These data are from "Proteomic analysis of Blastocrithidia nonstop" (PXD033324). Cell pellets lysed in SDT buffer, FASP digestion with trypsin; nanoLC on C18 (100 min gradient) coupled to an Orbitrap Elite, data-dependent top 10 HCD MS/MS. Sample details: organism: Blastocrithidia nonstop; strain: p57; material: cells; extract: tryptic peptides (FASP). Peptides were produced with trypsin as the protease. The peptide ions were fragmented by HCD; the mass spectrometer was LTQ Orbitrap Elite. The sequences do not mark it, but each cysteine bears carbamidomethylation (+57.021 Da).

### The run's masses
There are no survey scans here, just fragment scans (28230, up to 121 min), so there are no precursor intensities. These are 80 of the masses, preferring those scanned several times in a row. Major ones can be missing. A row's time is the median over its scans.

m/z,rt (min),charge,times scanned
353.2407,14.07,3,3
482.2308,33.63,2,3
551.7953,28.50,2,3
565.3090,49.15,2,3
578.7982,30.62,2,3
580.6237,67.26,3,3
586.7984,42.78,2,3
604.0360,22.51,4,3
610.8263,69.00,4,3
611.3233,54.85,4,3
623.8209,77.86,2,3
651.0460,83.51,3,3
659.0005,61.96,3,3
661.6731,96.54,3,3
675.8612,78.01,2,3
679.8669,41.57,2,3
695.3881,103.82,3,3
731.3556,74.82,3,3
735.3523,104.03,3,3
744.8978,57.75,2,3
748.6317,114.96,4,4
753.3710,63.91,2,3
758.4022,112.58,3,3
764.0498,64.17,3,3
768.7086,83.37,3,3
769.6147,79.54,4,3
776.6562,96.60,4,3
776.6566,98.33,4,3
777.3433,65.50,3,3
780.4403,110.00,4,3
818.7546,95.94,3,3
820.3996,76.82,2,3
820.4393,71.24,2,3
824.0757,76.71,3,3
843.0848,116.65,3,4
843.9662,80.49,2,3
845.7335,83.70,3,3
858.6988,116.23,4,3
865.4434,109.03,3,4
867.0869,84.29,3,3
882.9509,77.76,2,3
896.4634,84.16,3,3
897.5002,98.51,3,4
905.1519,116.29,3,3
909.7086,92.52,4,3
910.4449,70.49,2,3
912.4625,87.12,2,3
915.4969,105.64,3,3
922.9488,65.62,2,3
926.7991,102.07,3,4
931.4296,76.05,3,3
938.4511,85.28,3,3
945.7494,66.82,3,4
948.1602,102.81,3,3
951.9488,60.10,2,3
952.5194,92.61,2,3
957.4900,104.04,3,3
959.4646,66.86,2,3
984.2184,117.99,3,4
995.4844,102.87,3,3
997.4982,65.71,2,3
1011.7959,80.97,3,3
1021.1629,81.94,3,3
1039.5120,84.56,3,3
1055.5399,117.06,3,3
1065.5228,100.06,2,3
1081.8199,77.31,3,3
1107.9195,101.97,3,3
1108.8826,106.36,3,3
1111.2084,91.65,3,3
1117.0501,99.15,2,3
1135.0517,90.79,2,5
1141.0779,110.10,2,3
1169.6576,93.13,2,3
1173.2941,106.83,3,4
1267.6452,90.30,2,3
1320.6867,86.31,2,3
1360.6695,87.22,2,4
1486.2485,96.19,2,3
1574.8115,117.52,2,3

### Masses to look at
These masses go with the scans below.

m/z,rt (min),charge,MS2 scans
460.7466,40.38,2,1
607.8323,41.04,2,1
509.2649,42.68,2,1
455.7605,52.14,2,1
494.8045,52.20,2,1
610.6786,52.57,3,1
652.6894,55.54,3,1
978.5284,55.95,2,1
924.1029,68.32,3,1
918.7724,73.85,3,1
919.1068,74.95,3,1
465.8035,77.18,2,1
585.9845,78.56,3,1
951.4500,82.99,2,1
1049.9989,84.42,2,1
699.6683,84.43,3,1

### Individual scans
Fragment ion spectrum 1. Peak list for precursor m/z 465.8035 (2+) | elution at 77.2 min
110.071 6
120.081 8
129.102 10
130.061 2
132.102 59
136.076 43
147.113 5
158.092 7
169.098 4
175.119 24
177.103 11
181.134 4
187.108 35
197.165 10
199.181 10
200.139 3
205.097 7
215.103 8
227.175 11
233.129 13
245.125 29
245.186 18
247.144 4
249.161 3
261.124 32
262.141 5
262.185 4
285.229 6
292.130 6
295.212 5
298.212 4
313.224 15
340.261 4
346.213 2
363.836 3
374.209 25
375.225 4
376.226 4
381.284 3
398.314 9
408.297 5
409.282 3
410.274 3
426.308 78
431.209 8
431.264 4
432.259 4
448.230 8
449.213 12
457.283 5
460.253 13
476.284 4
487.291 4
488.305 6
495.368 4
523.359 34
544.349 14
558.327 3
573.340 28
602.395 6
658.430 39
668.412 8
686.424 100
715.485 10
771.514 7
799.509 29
ID: KAIIPYIL (prob. 0.95)
Assigned peaks:
- b6, 686.42
- b4, 426.31
- y1, 132.10
- Imm-Y, 136.08
- a6, 658.43
- b5, 523.36
- internal PY, 261.12
- b7, 799.51
- internal IPY, 374.21
- y2, 245.19
- b3, 313.22
- internal PY-CO, 233.13
- y2-H2O, 227.18
- a4, 398.31
- b6-H2O, 668.41
- a7, 771.51
- a3, 285.23
- b3-H2O, 295.21
- b4-H2O, 408.30
- internal AII, 298.21
- a5, 495.37
- y4-H2O, 487.29
- b5^2+, 262.19
- b2, 200.14
- b4-NH3, 409.28

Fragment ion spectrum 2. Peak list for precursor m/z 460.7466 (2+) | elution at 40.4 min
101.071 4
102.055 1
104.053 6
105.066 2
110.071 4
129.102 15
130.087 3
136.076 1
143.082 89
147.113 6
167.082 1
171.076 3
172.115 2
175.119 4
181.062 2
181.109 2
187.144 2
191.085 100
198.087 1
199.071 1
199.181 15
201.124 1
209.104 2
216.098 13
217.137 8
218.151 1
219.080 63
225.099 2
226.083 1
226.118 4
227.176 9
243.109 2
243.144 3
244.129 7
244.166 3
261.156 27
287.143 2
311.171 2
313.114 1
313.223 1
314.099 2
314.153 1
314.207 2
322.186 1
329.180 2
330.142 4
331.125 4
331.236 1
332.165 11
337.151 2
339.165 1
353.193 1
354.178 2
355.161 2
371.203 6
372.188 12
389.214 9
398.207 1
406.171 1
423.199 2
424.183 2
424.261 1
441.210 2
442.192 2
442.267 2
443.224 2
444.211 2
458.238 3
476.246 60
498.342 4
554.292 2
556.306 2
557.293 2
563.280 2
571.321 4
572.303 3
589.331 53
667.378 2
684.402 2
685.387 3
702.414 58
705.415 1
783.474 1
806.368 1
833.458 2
ID: SMLLSQNK (prob. 0.99)
Assigned peaks:
- a2, 191.09
- b2, 219.08
- y4, 476.25
- y6, 702.41
- y5, 589.33
- y2, 261.16
- y1-H2O, 129.10
- internal LL-CO, 199.18
- internal SQ, 216.10
- y3-NH3, 372.19
- b3, 332.17
- internal LL, 227.18
- y3, 389.21
- y2-NH3, 244.13
- y3-H2O, 371.20
- y1, 147.11
- Imm-M, 104.05
- internal SQN, 330.14
- y5-H2O, 571.32
- Imm-Q, 101.07
- y6-NH3, 685.39
- y2-H2O, 243.14
- y4-H2O, 458.24
- y5-NH3, 572.30
- y1-NH3, 130.09
- y6-H2O, 684.40
- internal LSQ-H2O, 311.17
- internal LSQN, 443.22
- internal LLS, 314.21
- internal QN, 243.11
- internal LLSQ, 442.27
- y7, 833.46
- internal LSQ, 329.18
- internal LS, 201.12
- internal SQ-H2O, 198.09
- b3-H2O, 314.15

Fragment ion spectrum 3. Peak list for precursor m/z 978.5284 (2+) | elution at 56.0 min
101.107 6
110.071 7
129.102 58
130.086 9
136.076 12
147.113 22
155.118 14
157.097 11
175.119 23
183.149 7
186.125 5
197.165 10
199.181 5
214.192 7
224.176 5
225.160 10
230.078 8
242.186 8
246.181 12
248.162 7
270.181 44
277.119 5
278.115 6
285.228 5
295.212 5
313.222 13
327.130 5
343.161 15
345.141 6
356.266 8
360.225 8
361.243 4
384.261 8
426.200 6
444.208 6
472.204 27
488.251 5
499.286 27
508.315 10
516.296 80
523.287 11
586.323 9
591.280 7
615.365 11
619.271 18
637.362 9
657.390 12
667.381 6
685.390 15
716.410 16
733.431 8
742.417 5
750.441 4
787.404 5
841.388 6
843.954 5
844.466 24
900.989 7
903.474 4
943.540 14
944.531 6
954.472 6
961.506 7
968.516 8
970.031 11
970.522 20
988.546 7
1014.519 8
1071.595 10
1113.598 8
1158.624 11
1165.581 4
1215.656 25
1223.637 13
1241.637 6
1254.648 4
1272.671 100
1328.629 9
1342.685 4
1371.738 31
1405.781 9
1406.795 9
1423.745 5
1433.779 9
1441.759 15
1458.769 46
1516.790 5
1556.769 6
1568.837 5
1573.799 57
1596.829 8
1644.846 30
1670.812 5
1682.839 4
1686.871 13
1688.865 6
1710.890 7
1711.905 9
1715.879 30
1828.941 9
ID: GVIIGEENRPGTPIYNVK (prob. 0.99)
Assigned peaks:
- a2, 129.10
- y14, 1573.80
- b3, 270.18
- y1, 147.11
- b12, 1223.64
- y15, 1686.87
- y2, 246.18
- Imm-Y, 136.08
- y4, 523.29
- b2, 157.10
- y1-NH3, 130.09
- b16 isotope, 1711.91
- a14 isotope, 1406.80
- b14, 1433.78
- a14, 1405.78
- b9, 968.52
- y3, 360.23
- b15, 1596.83
- y6, 733.43
- a3, 242.19
- b16, 1710.89
- y9, 988.55
- Imm-K, 101.11
- y14-NH3, 1556.77
- a15, 1568.84
- internal PIYN, 488.25
- y13, 1516.79
- y14^2+, 787.40

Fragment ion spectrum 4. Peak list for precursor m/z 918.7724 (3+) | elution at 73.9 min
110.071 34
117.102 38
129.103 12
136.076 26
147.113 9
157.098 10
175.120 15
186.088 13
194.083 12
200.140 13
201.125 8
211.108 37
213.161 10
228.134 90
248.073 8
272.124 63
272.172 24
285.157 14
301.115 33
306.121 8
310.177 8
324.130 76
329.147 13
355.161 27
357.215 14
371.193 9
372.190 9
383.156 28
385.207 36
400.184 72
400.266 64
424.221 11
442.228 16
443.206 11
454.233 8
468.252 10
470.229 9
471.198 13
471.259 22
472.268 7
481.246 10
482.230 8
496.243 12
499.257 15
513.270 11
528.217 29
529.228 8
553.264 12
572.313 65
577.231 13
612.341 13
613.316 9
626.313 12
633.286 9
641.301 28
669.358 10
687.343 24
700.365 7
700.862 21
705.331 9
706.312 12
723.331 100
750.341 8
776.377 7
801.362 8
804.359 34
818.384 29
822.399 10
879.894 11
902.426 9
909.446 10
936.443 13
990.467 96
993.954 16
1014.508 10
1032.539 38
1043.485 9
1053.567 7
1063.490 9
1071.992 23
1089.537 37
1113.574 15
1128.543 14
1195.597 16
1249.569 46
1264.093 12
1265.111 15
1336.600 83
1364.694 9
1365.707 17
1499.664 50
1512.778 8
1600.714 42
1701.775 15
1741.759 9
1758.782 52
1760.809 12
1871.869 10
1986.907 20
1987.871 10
ID: VQGDVIGVDLGTTYSCVATMDGDKPR (prob. 0.99)
Assigned peaks:
- y9, 990.47
- b2, 228.13
- y12, 1336.60
- b4, 400.18
- y5, 572.31
- y3, 400.27
- internal GDV, 272.12
- y16, 1758.78
- y13, 1499.66
- y11, 1249.57
- y14, 1600.71
- y10, 1089.54
- b2-NH3, 211.11
- internal GDVI, 385.21
- internal QGD, 301.12
- y7, 818.38
- b4-NH3, 383.16
- Imm-Y, 136.08
- y6, 687.34
- y2, 272.17
- y20^2+, 1071.99
- a5, 471.26
- y18, 1986.91
- y18^2+, 993.95
- y1, 175.12
- y15, 1701.78
- b5, 499.26
- b3, 285.16
- y21^2+, 1128.54
- a2, 200.14
- internal QG, 186.09
- y17^2+, 936.44
- b6, 612.34
- y24^2+, 1264.09
- internal GV-CO, 129.10
- y16^2+, 879.89
- internal GV, 157.10
- internal VI, 213.16
- b5-H2O, 481.25
- b7, 669.36
- y17, 1871.87
- y19^2+, 1043.49
- a4, 372.19
- y20-NH3^2+, 1063.49
- y16-NH3, 1741.76
- internal SC, 248.07
- y13^2+, 750.34
- b5-NH3, 482.23
- y7-NH3, 801.36
- b11, 1053.57

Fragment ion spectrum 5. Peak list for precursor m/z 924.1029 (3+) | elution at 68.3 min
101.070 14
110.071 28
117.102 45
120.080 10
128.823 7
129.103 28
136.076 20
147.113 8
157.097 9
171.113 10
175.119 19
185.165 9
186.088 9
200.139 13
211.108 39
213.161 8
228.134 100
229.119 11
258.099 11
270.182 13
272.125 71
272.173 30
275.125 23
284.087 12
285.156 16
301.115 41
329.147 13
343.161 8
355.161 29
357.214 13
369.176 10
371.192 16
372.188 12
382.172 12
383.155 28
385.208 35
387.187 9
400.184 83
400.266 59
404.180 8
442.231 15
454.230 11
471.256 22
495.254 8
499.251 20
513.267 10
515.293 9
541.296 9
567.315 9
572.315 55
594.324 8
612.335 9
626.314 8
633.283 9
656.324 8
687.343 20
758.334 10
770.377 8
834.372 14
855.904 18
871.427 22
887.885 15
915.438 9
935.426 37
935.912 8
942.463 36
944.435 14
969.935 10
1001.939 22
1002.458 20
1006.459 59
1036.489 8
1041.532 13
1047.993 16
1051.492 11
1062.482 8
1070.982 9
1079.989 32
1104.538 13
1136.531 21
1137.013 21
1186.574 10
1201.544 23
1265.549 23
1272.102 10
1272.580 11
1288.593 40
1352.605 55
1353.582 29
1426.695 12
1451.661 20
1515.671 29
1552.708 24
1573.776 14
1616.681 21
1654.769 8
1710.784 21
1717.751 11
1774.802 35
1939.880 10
Against scan 4, this peptide measures about 15.99 Da heavier. Recurring here: scan 4's b4, b5, b6, y1, y2, y3, y5 and y6. Shifted by that mass: that scan's y7 to 834.37, y9 to 1006.46, y11 to 1265.55, y12 to 1352.61, y13 to 1515.67.
ID: VQGDVIGVDLGTTYSCVATM[+15.9949]DGDKPR (prob. 0.99)
Assigned peaks:
- b2, 228.13
- b4, 400.18
- internal GDV, 272.13
- y3, 400.27
- y9, 1006.46
- y5, 572.32
- y12, 1352.61
- internal QGD, 301.12
- y12-CH4SO, 1288.59
- b2-NH3, 211.11
- y8, 935.43
- y9-CH4SO, 942.46
- internal GDVI, 385.21
- y20^2+, 1079.99
- y2, 272.17
- y13, 1515.67
- b4-NH3, 383.16
- internal GV-CO, 129.10
- y14-CH4SO, 1552.71
- y11, 1265.55
- a5, 471.26
- y8-CH4SO, 871.43
- y18^2+, 1001.94
- y14, 1616.68
- y21^2+, 1136.53
- y16-CH4SO, 1710.78
- y6, 687.34
- Imm-Y, 136.08
- y13-CH4SO, 1451.66
- b5, 499.25
- y1, 175.12
- y20-CH4SO^2+, 1047.99
- b3, 285.16
- y16^2+, 887.89
- y17^2+, 944.44
- y7, 834.37
- Imm-Q, 101.07
- internal VIG, 270.18
- y10-CH4SO, 1041.53
- a2, 200.14
- y21-CH4SO^2+, 1104.54
- a4, 372.19
- b4-H2O, 382.17
- y19^2+, 1051.49
- internal DL, 229.12
- y15, 1717.75
- internal IG, 171.11
- y24^2+, 1272.10
- y13^2+, 758.33
- b6, 612.34
- internal DLGT, 387.19
- y20-H2O^2+, 1070.98
- y4, 515.29
- y11^2+, 633.28
- internal VI-CO, 185.17
- internal GV, 157.10
- internal QG, 186.09
- b6-H2O, 594.32
- y7-CH4SO, 770.38
- internal VI, 213.16
- y17-NH3^2+, 935.91

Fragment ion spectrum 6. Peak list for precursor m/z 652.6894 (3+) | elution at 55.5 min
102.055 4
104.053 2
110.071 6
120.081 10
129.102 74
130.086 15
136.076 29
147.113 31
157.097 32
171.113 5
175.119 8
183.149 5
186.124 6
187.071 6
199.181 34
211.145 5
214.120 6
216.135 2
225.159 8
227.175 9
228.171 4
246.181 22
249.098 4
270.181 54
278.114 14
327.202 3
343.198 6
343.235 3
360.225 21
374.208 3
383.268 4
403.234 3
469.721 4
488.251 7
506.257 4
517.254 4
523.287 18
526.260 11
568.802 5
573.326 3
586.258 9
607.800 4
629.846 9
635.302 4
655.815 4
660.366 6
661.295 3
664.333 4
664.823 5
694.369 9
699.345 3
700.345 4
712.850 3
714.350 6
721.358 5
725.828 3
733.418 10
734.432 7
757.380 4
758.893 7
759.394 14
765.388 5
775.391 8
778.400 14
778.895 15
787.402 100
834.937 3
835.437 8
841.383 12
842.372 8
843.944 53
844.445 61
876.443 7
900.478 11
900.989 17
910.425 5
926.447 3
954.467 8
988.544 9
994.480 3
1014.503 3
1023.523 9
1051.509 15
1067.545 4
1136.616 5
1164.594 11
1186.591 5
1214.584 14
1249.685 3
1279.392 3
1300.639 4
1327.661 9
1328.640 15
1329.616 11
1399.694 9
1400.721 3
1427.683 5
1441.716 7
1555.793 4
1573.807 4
The same neutral mass as scan 3, in a different charge state and at about the same time. The peaks in common include scan 3's y1, y2, y3, y4, y6, y9, y14 and y14^2+.
ID: GVIIGEENRPGTPIYNVK (prob. 0.99)
Assigned peaks:
- y14^2+, 787.40
- a2, 129.10
- y15^2+ isotope, 844.45
- b3, 270.18
- y15^2+, 843.94
- internal II-CO, 199.18
- b2, 157.10
- y1, 147.11
- Imm-Y, 136.08
- y2, 246.18
- y3, 360.23
- y4, 523.29
- y14-NH3^2+, 778.90
- y1-NH3, 130.09
- y14-H2O^2+, 778.40
- internal YN, 278.11
- y16^2+, 900.48
- y6, 733.42
- y12^2+, 694.37
- y9, 988.54
- internal II, 227.18
- y11^2+, 629.85
- y15-NH3^2+, 835.44
- y13^2+, 758.89
- internal PIYN, 488.25
- internal NV, 214.12
- internal GE, 187.07
- internal NV-CO, 186.12
- y3-NH3, 343.20
- internal PI, 211.15
- internal PI-CO, 183.15
- internal IG, 171.11
- Imm-E, 102.06
- b4, 383.27
- y2-H2O, 228.17
- y14-H2O, 1555.79
- y4-NH3, 506.26
- y14, 1573.81
- y15-H2O^2+, 834.94
- internal PIY, 374.21

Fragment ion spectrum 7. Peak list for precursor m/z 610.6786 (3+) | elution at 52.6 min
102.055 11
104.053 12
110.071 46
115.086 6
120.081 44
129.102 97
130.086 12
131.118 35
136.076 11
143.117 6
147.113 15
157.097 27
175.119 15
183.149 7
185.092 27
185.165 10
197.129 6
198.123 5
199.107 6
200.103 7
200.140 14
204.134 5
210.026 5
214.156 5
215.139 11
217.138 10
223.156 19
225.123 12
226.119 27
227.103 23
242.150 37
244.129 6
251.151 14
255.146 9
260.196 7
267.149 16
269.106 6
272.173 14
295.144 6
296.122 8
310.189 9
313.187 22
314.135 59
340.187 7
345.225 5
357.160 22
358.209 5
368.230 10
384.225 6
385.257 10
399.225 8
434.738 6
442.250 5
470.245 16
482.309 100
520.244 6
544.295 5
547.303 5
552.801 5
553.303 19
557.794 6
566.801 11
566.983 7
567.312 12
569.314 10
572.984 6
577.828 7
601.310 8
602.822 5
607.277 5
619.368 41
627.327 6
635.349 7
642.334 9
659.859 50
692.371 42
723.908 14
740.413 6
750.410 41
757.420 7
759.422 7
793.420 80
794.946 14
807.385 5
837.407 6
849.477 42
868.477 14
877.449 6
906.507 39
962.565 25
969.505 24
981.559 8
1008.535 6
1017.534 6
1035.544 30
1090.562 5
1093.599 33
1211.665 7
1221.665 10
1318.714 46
ID: LQAAKPQMIVMHPLPR (prob. 0.99)
Assigned peaks:
- y4, 482.31
- y11^2+, 659.86
- Imm-H, 110.07
- y11, 1318.71
- y7, 849.48
- y6, 750.41
- y5, 619.37
- b2, 242.15
- y9, 1093.60
- y8, 962.57
- b3, 313.19
- internal PQM, 357.16
- internal PQMI, 470.25
- y1, 175.12
- y2, 272.17
- y12^2+, 723.91
- b8, 868.48
- y14^2+, 794.95
- Imm-M, 104.05
- b2-NH3, 225.12
- internal PQMIV, 569.31
- y3, 385.26
- y3-NH3, 368.23
- y10, 1221.67
- y2-NH3, 255.15
- y5^2+, 310.19
- b9, 981.56
- y13^2+, 759.42
- b11, 1211.67
- y15^3+, 572.98
- b4, 384.23
- b8^2+, 434.74
- y9^2+, 547.30
- y10-NH3^2+, 602.82
- a2, 214.16

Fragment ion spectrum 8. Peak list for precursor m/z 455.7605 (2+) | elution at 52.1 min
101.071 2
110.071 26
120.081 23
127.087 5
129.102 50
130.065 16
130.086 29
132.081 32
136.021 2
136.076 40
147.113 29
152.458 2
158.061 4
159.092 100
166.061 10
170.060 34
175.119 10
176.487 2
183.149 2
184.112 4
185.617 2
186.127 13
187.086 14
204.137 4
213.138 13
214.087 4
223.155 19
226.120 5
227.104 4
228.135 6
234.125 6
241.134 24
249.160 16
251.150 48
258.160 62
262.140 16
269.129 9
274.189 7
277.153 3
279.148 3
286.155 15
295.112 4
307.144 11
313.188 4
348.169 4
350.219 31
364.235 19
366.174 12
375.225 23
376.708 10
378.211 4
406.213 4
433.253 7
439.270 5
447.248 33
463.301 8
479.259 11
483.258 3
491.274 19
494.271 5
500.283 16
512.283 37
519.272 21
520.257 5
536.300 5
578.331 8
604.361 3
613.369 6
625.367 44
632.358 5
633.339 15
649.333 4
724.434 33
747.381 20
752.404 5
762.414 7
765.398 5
ID: WVIHIDK (prob. 0.99)
Assigned peaks:
- Imm-W, 159.09
- a2, 258.16
- y1-H2O, 129.10
- y5, 625.37
- y4, 512.28
- y6, 724.43
- p-NH3^2+, 447.25
- internal VIH, 350.22
- y1-NH3, 130.09
- y1, 147.11
- Imm-H, 110.07
- y3, 375.23
- internal IHI, 364.24
- y2, 262.14
- b2, 286.16
- internal HID, 366.17
- internal IHID, 479.26
- internal VIHI, 463.30
- b4, 536.30
- y4-H2O, 494.27
- y5^2+, 313.19

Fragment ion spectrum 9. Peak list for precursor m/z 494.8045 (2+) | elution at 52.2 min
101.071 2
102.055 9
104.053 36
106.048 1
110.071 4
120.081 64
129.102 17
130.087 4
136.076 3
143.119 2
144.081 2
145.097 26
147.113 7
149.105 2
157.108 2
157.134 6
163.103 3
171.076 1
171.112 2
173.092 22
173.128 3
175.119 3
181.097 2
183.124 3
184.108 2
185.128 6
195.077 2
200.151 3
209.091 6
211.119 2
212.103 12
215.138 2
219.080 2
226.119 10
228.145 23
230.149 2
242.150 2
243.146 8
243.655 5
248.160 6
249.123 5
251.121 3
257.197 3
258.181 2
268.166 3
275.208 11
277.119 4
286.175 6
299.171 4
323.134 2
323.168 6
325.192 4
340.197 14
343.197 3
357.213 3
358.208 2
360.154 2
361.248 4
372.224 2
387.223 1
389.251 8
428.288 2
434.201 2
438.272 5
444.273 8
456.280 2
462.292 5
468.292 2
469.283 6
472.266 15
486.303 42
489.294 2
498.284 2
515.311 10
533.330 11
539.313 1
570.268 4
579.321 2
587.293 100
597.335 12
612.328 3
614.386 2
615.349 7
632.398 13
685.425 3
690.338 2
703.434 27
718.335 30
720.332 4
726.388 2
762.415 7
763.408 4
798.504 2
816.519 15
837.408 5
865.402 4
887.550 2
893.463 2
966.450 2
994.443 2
ID: TAIAVATLTK (prob. 0.99)
Assigned peaks:
- y7, 703.43
- a2, 145.10
- b2, 173.09
- y1-H2O, 129.10
- y8, 816.52
- y6, 632.40
- y5, 533.33
- y1, 147.11
- y2, 248.16
- b3, 286.18
- y4, 462.29
- b5-H2O, 438.27
- y1-NH3, 130.09
- y3, 361.25
- b4, 357.21
- y7-H2O, 685.43
- internal AVAT, 343.20
- b3-H2O, 268.17
- internal AVA, 242.15
- y2-H2O, 230.15
- a5, 428.29
- y8-H2O, 798.50
- b5, 456.28
- y9, 887.55
- y6-H2O, 614.39
- a3, 258.18
- internal ATLT, 387.22

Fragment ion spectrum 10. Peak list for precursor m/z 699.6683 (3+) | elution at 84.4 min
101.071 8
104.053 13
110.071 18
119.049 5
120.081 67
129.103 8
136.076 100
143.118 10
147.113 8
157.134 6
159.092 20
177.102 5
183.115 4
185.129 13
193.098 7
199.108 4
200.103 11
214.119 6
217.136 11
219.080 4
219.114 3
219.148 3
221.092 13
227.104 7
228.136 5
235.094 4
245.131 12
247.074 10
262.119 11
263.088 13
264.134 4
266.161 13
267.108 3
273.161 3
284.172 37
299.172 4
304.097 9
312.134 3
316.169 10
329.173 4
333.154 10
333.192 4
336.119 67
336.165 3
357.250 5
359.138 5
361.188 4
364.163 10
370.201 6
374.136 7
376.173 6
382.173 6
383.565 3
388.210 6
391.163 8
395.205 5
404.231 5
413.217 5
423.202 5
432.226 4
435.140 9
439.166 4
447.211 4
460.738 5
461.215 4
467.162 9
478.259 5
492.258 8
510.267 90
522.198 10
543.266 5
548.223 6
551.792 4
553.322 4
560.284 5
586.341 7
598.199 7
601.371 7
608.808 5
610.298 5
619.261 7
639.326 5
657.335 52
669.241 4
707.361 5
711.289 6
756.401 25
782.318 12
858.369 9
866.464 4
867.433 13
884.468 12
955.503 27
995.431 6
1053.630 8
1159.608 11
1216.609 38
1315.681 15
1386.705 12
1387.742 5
ID: YGEMMLGVGGFAQVFPEHK (prob. 0.98)
Assigned peaks:
- Imm-Y, 136.08
- y4, 510.27
- Imm-F, 120.08
- y5, 657.34
- y11, 1216.61
- y2, 284.17
- y8, 955.50
- y6, 756.40
- Imm-H, 110.07
- y12, 1315.68
- Imm-M, 104.05
- y2-H2O, 266.16
- b2, 221.09
- y7-NH3, 867.43
- internal MM, 263.09
- y7, 884.47
- internal ML, 245.13
- b7, 782.32
- internal GGF, 262.12
- internal ML-CO, 217.14
- internal AQ, 200.10
- y10, 1159.61
- internal PEH, 364.16
- internal GGFA, 333.15
- y1-H2O, 129.10
- Imm-Q, 101.07
- y4-H2O, 492.26
- y1, 147.11
- a2, 193.10
- internal PE, 227.10
- internal MML, 376.17
- b10, 995.43
- internal GVG, 214.12
- y3, 413.22
- internal QV, 228.14
- y9-NH3^2+, 543.27
- y5-H2O, 639.33
- y11^2+, 608.81
- y3-H2O, 395.21
- y8^2+, 478.26
- internal MM-CO, 235.09
- internal VGGF, 361.19
- y7-H2O, 866.46
- internal PE-CO, 199.11
- y9^2+, 551.79
- y5^2+, 329.17
- internal AQV, 299.17
- internal EH, 267.11
- internal FA, 219.11

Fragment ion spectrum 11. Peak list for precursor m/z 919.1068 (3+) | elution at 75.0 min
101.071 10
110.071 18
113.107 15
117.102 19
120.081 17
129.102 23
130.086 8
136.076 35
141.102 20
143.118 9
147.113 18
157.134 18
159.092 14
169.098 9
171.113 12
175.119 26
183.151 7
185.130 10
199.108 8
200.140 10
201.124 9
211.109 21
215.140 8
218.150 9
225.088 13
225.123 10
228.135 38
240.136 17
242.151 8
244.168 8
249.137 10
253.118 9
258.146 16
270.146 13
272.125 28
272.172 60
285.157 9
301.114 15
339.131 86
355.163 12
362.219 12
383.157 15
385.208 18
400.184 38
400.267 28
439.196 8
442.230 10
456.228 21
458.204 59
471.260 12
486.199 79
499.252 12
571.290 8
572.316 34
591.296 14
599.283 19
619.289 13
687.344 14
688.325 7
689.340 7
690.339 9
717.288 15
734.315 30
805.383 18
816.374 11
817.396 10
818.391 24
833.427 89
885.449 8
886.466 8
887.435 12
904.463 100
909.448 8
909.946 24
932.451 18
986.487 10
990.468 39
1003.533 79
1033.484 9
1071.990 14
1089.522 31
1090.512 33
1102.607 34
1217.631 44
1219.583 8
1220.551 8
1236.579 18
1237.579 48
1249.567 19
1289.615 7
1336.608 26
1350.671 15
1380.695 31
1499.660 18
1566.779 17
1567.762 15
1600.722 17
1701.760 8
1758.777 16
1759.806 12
ID: VQGDVIGVDLGTTYSCVATMDGDKPR as its M+1 isotope (prob. 0.99)
Assigned peaks:
- y2, 272.17
- y9, 990.47
- b2, 228.14
- b4, 400.18
- Imm-Y, 136.08
- y5, 572.32
- internal GDV, 272.13
- y3, 400.27
- y1, 175.12
- y12, 1336.61
- y7, 818.39
- b2-NH3, 211.11
- y11, 1249.57
- y13, 1499.66
- internal GDVI, 385.21
- y14, 1600.72
- y16, 1758.78
- b4-NH3, 383.16
- internal QGD, 301.11
- y20^2+, 1071.99
- y6, 687.34
- b5, 499.25
- a5, 471.26
- a2, 200.14
- Imm-Q, 101.07
- b3, 285.16
- y15, 1701.76

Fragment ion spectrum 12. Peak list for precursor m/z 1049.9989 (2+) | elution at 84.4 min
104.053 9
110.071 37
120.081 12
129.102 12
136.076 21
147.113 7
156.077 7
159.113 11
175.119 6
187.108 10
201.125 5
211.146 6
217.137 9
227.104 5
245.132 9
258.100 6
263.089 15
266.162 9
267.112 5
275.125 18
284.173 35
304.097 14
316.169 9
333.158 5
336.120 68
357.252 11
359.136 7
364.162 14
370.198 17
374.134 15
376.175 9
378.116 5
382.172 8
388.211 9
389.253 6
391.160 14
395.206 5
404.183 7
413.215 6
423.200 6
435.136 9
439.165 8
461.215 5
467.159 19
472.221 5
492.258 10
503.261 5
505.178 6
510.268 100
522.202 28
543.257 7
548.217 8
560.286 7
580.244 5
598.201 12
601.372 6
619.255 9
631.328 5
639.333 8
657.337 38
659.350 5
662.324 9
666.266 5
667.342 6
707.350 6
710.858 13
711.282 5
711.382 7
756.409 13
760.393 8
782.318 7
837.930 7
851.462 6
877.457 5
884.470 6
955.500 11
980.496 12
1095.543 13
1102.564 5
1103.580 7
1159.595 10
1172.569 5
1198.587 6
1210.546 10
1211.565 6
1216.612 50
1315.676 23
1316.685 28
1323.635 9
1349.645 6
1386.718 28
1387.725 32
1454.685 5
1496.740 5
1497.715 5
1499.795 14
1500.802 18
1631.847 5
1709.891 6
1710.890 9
ID: YGEMMLGVGGFAQVFPEHK as its M+2 isotope (prob. 0.99)
Assigned peaks:
- y4, 510.27
- y11, 1216.61
- y5, 657.34
- Imm-H, 110.07
- y2, 284.17
- y12 isotope, 1316.69
- y12, 1315.68
- Imm-Y, 136.08
- internal PEH, 364.16
- y6, 756.41
- y1-H2O, 129.10
- Imm-F, 120.08
- y8, 955.50
- y4-H2O, 492.26
- y10, 1159.60
- Imm-M, 104.05
- internal MML, 376.18
- y2-H2O, 266.16
- y5-H2O, 639.33
- b7, 782.32
- y1, 147.11
- y7, 884.47
- y3, 413.22
- internal GGFA, 333.16
- y3-H2O, 395.21
- y9, 1102.56

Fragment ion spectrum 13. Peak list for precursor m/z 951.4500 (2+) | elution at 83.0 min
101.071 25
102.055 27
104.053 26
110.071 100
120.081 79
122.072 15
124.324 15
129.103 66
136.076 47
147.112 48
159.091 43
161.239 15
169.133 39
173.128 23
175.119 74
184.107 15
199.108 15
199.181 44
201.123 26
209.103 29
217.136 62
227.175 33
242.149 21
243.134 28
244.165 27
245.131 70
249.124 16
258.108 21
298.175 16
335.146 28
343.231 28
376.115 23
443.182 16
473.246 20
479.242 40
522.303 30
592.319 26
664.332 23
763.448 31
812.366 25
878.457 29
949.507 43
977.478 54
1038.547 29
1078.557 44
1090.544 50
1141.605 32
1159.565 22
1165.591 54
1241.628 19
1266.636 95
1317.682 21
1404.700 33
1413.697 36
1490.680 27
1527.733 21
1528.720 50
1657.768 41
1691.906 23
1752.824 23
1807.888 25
ID: LMEDFTSEADQIAYLR (prob. 0.99)
Assigned peaks:
- y11, 1266.64
- Imm-F, 120.08
- y1, 175.12
- b2, 245.13
- a2, 217.14
- y10, 1165.59
- y13, 1528.72
- Imm-Y, 136.08
- y9, 1078.56
- y8, 949.51
- y14, 1657.77
- y12, 1413.70
- y6, 763.45
- y4, 522.30
- y7, 878.46
- Imm-E, 102.06
- Imm-M, 104.05
- Imm-Q, 101.07
- internal MED, 376.12

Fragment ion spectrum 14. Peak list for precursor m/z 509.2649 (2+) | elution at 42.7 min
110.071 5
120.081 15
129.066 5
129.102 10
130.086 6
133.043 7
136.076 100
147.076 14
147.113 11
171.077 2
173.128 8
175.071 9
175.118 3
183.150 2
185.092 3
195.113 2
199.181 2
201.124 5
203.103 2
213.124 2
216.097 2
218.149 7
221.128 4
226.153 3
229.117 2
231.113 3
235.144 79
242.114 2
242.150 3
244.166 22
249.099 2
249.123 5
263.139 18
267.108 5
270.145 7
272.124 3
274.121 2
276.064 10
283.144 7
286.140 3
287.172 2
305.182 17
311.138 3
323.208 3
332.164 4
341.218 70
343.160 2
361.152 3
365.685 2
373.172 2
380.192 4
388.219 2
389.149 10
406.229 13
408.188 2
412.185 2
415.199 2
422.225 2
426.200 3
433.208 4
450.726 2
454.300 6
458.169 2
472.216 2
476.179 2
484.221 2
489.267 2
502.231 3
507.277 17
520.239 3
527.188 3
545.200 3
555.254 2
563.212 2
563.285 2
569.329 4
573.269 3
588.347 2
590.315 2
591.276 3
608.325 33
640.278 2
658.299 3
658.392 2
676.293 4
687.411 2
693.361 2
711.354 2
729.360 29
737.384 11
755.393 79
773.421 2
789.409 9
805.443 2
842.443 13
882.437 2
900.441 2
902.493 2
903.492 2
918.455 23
ID: VYFTTTSAK (prob. 0.99)
Assigned peaks:
- Imm-Y, 136.08
- y7, 755.39
- a2, 235.14
- y6, 608.33
- y8, 918.46
- b2, 263.14
- y5, 507.28
- y3, 305.18
- Imm-F, 120.08
- y4, 406.23
- y1, 147.11
- y7-H2O, 737.38
- y1-H2O, 129.10
- y2, 218.15
- internal YF-CO, 283.14
- y1-NH3, 130.09
- internal FT, 249.12
- y2-NH3, 201.12
- internal FT-CO, 221.13
- internal TT-H2O, 185.09
- internal FT-H2O, 231.11
- internal YF, 311.14
- y5-H2O, 489.27
- y8-H2O, 900.44
- y6-H2O, 590.32
- internal TT, 203.10
- y4-H2O, 388.22
- y8-H2O^2+, 450.73
- y3-H2O, 287.17
- internal YFT, 412.19
Probably co-isolated: SSICDIPPK (2+), giving b2 175.07, y2 244.17, y3 341.22, y4 454.30, b5 563.21, y5 569.33, b6 676.29, y6 729.36, y7 842.44

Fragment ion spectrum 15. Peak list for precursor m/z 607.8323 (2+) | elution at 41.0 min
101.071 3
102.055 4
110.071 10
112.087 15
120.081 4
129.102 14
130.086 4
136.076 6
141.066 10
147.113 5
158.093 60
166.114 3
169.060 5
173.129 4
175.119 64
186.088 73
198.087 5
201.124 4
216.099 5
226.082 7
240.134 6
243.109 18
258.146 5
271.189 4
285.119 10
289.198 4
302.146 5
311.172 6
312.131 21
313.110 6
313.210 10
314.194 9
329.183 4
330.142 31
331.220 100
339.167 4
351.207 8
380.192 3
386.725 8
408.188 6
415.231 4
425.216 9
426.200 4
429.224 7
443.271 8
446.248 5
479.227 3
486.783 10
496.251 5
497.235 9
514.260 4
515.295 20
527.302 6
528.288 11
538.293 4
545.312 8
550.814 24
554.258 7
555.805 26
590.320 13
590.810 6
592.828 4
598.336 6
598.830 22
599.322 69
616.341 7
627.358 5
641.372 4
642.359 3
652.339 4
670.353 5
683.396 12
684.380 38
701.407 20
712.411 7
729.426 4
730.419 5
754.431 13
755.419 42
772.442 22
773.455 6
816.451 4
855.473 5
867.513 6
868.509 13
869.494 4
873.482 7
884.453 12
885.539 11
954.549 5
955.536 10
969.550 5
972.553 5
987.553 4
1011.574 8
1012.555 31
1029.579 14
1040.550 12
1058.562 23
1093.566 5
ID: NAGSLAGVVDRR (prob. 0.99)
Assigned peaks:
- y2, 331.22
- b2, 186.09
- p-NH3^2+, 599.32
- y1, 175.12
- a2, 158.09
- y7-NH3, 755.42
- y6-NH3, 684.38
- y10-NH3, 1012.56
- b4, 330.14
- y11^2+, 550.81
- y7, 772.44
- p-H2O^2+, 598.83
- b4-H2O, 312.13
- y6, 701.41
- y10^2+, 515.30
- b3, 243.11
- Imm-R-NH3, 112.09
- y10, 1029.58
- y7-H2O, 754.43
- y8-NH3, 868.51
- y6-H2O, 683.40
- b11, 1040.55
- b10, 884.45
- y4-NH3, 528.29
- y9-NH3, 955.54
- y2-H2O, 313.21
- y9^2+, 486.78
- y2-NH3, 314.19
- b5-H2O, 425.22
- b6-NH3, 497.24
- y10-H2O, 1011.57
- y7^2+, 386.73
- y4, 545.31
- y6^2+, 351.21
- y8^2+, 443.27
- b7-NH3, 554.26
- y3-NH3, 429.22
- b3-NH3, 226.08
- y4-H2O, 527.30
- internal GSL-H2O, 240.13
- y8-H2O, 867.51
- y9, 972.55
- internal GSL, 258.15
- y3, 446.25
- internal AGS-H2O, 198.09
- a4, 302.15
- internal AGS, 216.10
- y9-H2O, 954.55
- y5-NH3, 627.36
- b6-H2O, 496.25
- b8, 670.35
- b2-NH3, 169.06
- internal AGSL, 329.18
- internal SL, 201.12
- b5-NH3, 426.20
- internal SL-CO, 173.13
- b8-H2O, 652.34
- b6, 514.26
- a8, 642.36

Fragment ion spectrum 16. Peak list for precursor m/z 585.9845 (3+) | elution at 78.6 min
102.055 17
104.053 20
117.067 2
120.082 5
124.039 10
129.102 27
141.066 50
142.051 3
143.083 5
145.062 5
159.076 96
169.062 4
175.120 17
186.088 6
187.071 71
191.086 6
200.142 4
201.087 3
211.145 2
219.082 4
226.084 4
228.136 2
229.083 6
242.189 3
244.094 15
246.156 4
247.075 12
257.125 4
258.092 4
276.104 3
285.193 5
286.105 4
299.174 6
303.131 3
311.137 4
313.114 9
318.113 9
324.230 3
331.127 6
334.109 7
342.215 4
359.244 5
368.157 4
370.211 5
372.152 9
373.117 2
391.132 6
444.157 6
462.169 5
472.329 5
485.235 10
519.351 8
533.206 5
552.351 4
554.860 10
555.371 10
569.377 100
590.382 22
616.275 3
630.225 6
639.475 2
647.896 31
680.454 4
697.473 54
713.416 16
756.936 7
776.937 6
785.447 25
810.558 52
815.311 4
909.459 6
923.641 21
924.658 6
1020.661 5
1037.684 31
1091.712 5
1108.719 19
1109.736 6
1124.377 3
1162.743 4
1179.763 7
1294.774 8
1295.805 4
ID: SDGAMDAANLLKPLLAR (prob. 0.99)
Assigned peaks:
- y5, 569.38
- internal DA-CO, 159.08
- internal DA, 187.07
- y6, 697.47
- y7, 810.56
- y12^2+, 647.90
- y9, 1037.68
- y11^2+, 590.38
- y8, 923.64
- Imm-M, 104.05
- y10, 1108.72
- y1, 175.12
- y13^2+, 713.42
- internal DGA, 244.09
- internal MD, 247.08
- y10^2+, 554.86
- internal AMD, 318.11
- internal DAAN, 372.15
- b4-H2O, 313.11
- y9^2+, 519.35
- y12, 1294.77
- y11, 1179.76
- internal ANL, 299.17
- b7-H2O, 630.23
- b4, 331.13
- internal AN, 186.09
- b5-H2O, 444.16
- internal AA, 143.08
- y9-NH3, 1020.66
- y3, 359.24
- y4, 472.33
- internal AANL, 370.21
- b5, 462.17
- y5^2+, 285.19
- y10-NH3, 1091.71
- b9-H2O, 815.31
- y3-NH3, 342.22
- internal AAN, 257.13
- y6-NH3, 680.45
- y5-NH3, 552.35
- y11-NH3, 1162.74
- y2, 246.16
- internal MD-CO, 219.08
- internal PLL, 324.23
- a4, 303.13
- internal LK, 242.19
- internal PL, 211.15
- internal NL, 228.14

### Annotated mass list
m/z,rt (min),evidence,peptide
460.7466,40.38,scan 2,SMLLSQNK
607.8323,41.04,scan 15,NAGSLAGVVDRR
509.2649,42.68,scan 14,VYFTTTSAK
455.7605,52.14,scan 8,WVIHIDK
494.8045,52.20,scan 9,TAIAVATLTK
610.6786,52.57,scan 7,LQAAKPQMIVMHPLPR
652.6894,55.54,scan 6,GVIIGEENRPGTPIYNVK
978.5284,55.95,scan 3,GVIIGEENRPGTPIYNVK
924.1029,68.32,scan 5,VQGDVIGVDLGTTYSCVATM[+15.9949]DGDKPR
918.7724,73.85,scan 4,VQGDVIGVDLGTTYSCVATMDGDKPR
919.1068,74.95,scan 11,VQGDVIGVDLGTTYSCVATMDGDKPR as its M+1 isotope
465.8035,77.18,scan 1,KAIIPYIL
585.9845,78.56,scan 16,SDGAMDAANLLKPLLAR
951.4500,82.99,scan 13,LMEDFTSEADQIAYLR
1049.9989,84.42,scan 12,YGEMMLGVGGFAQVFPEHK as its M+2 isotope
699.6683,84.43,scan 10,YGEMMLGVGGFAQVFPEHK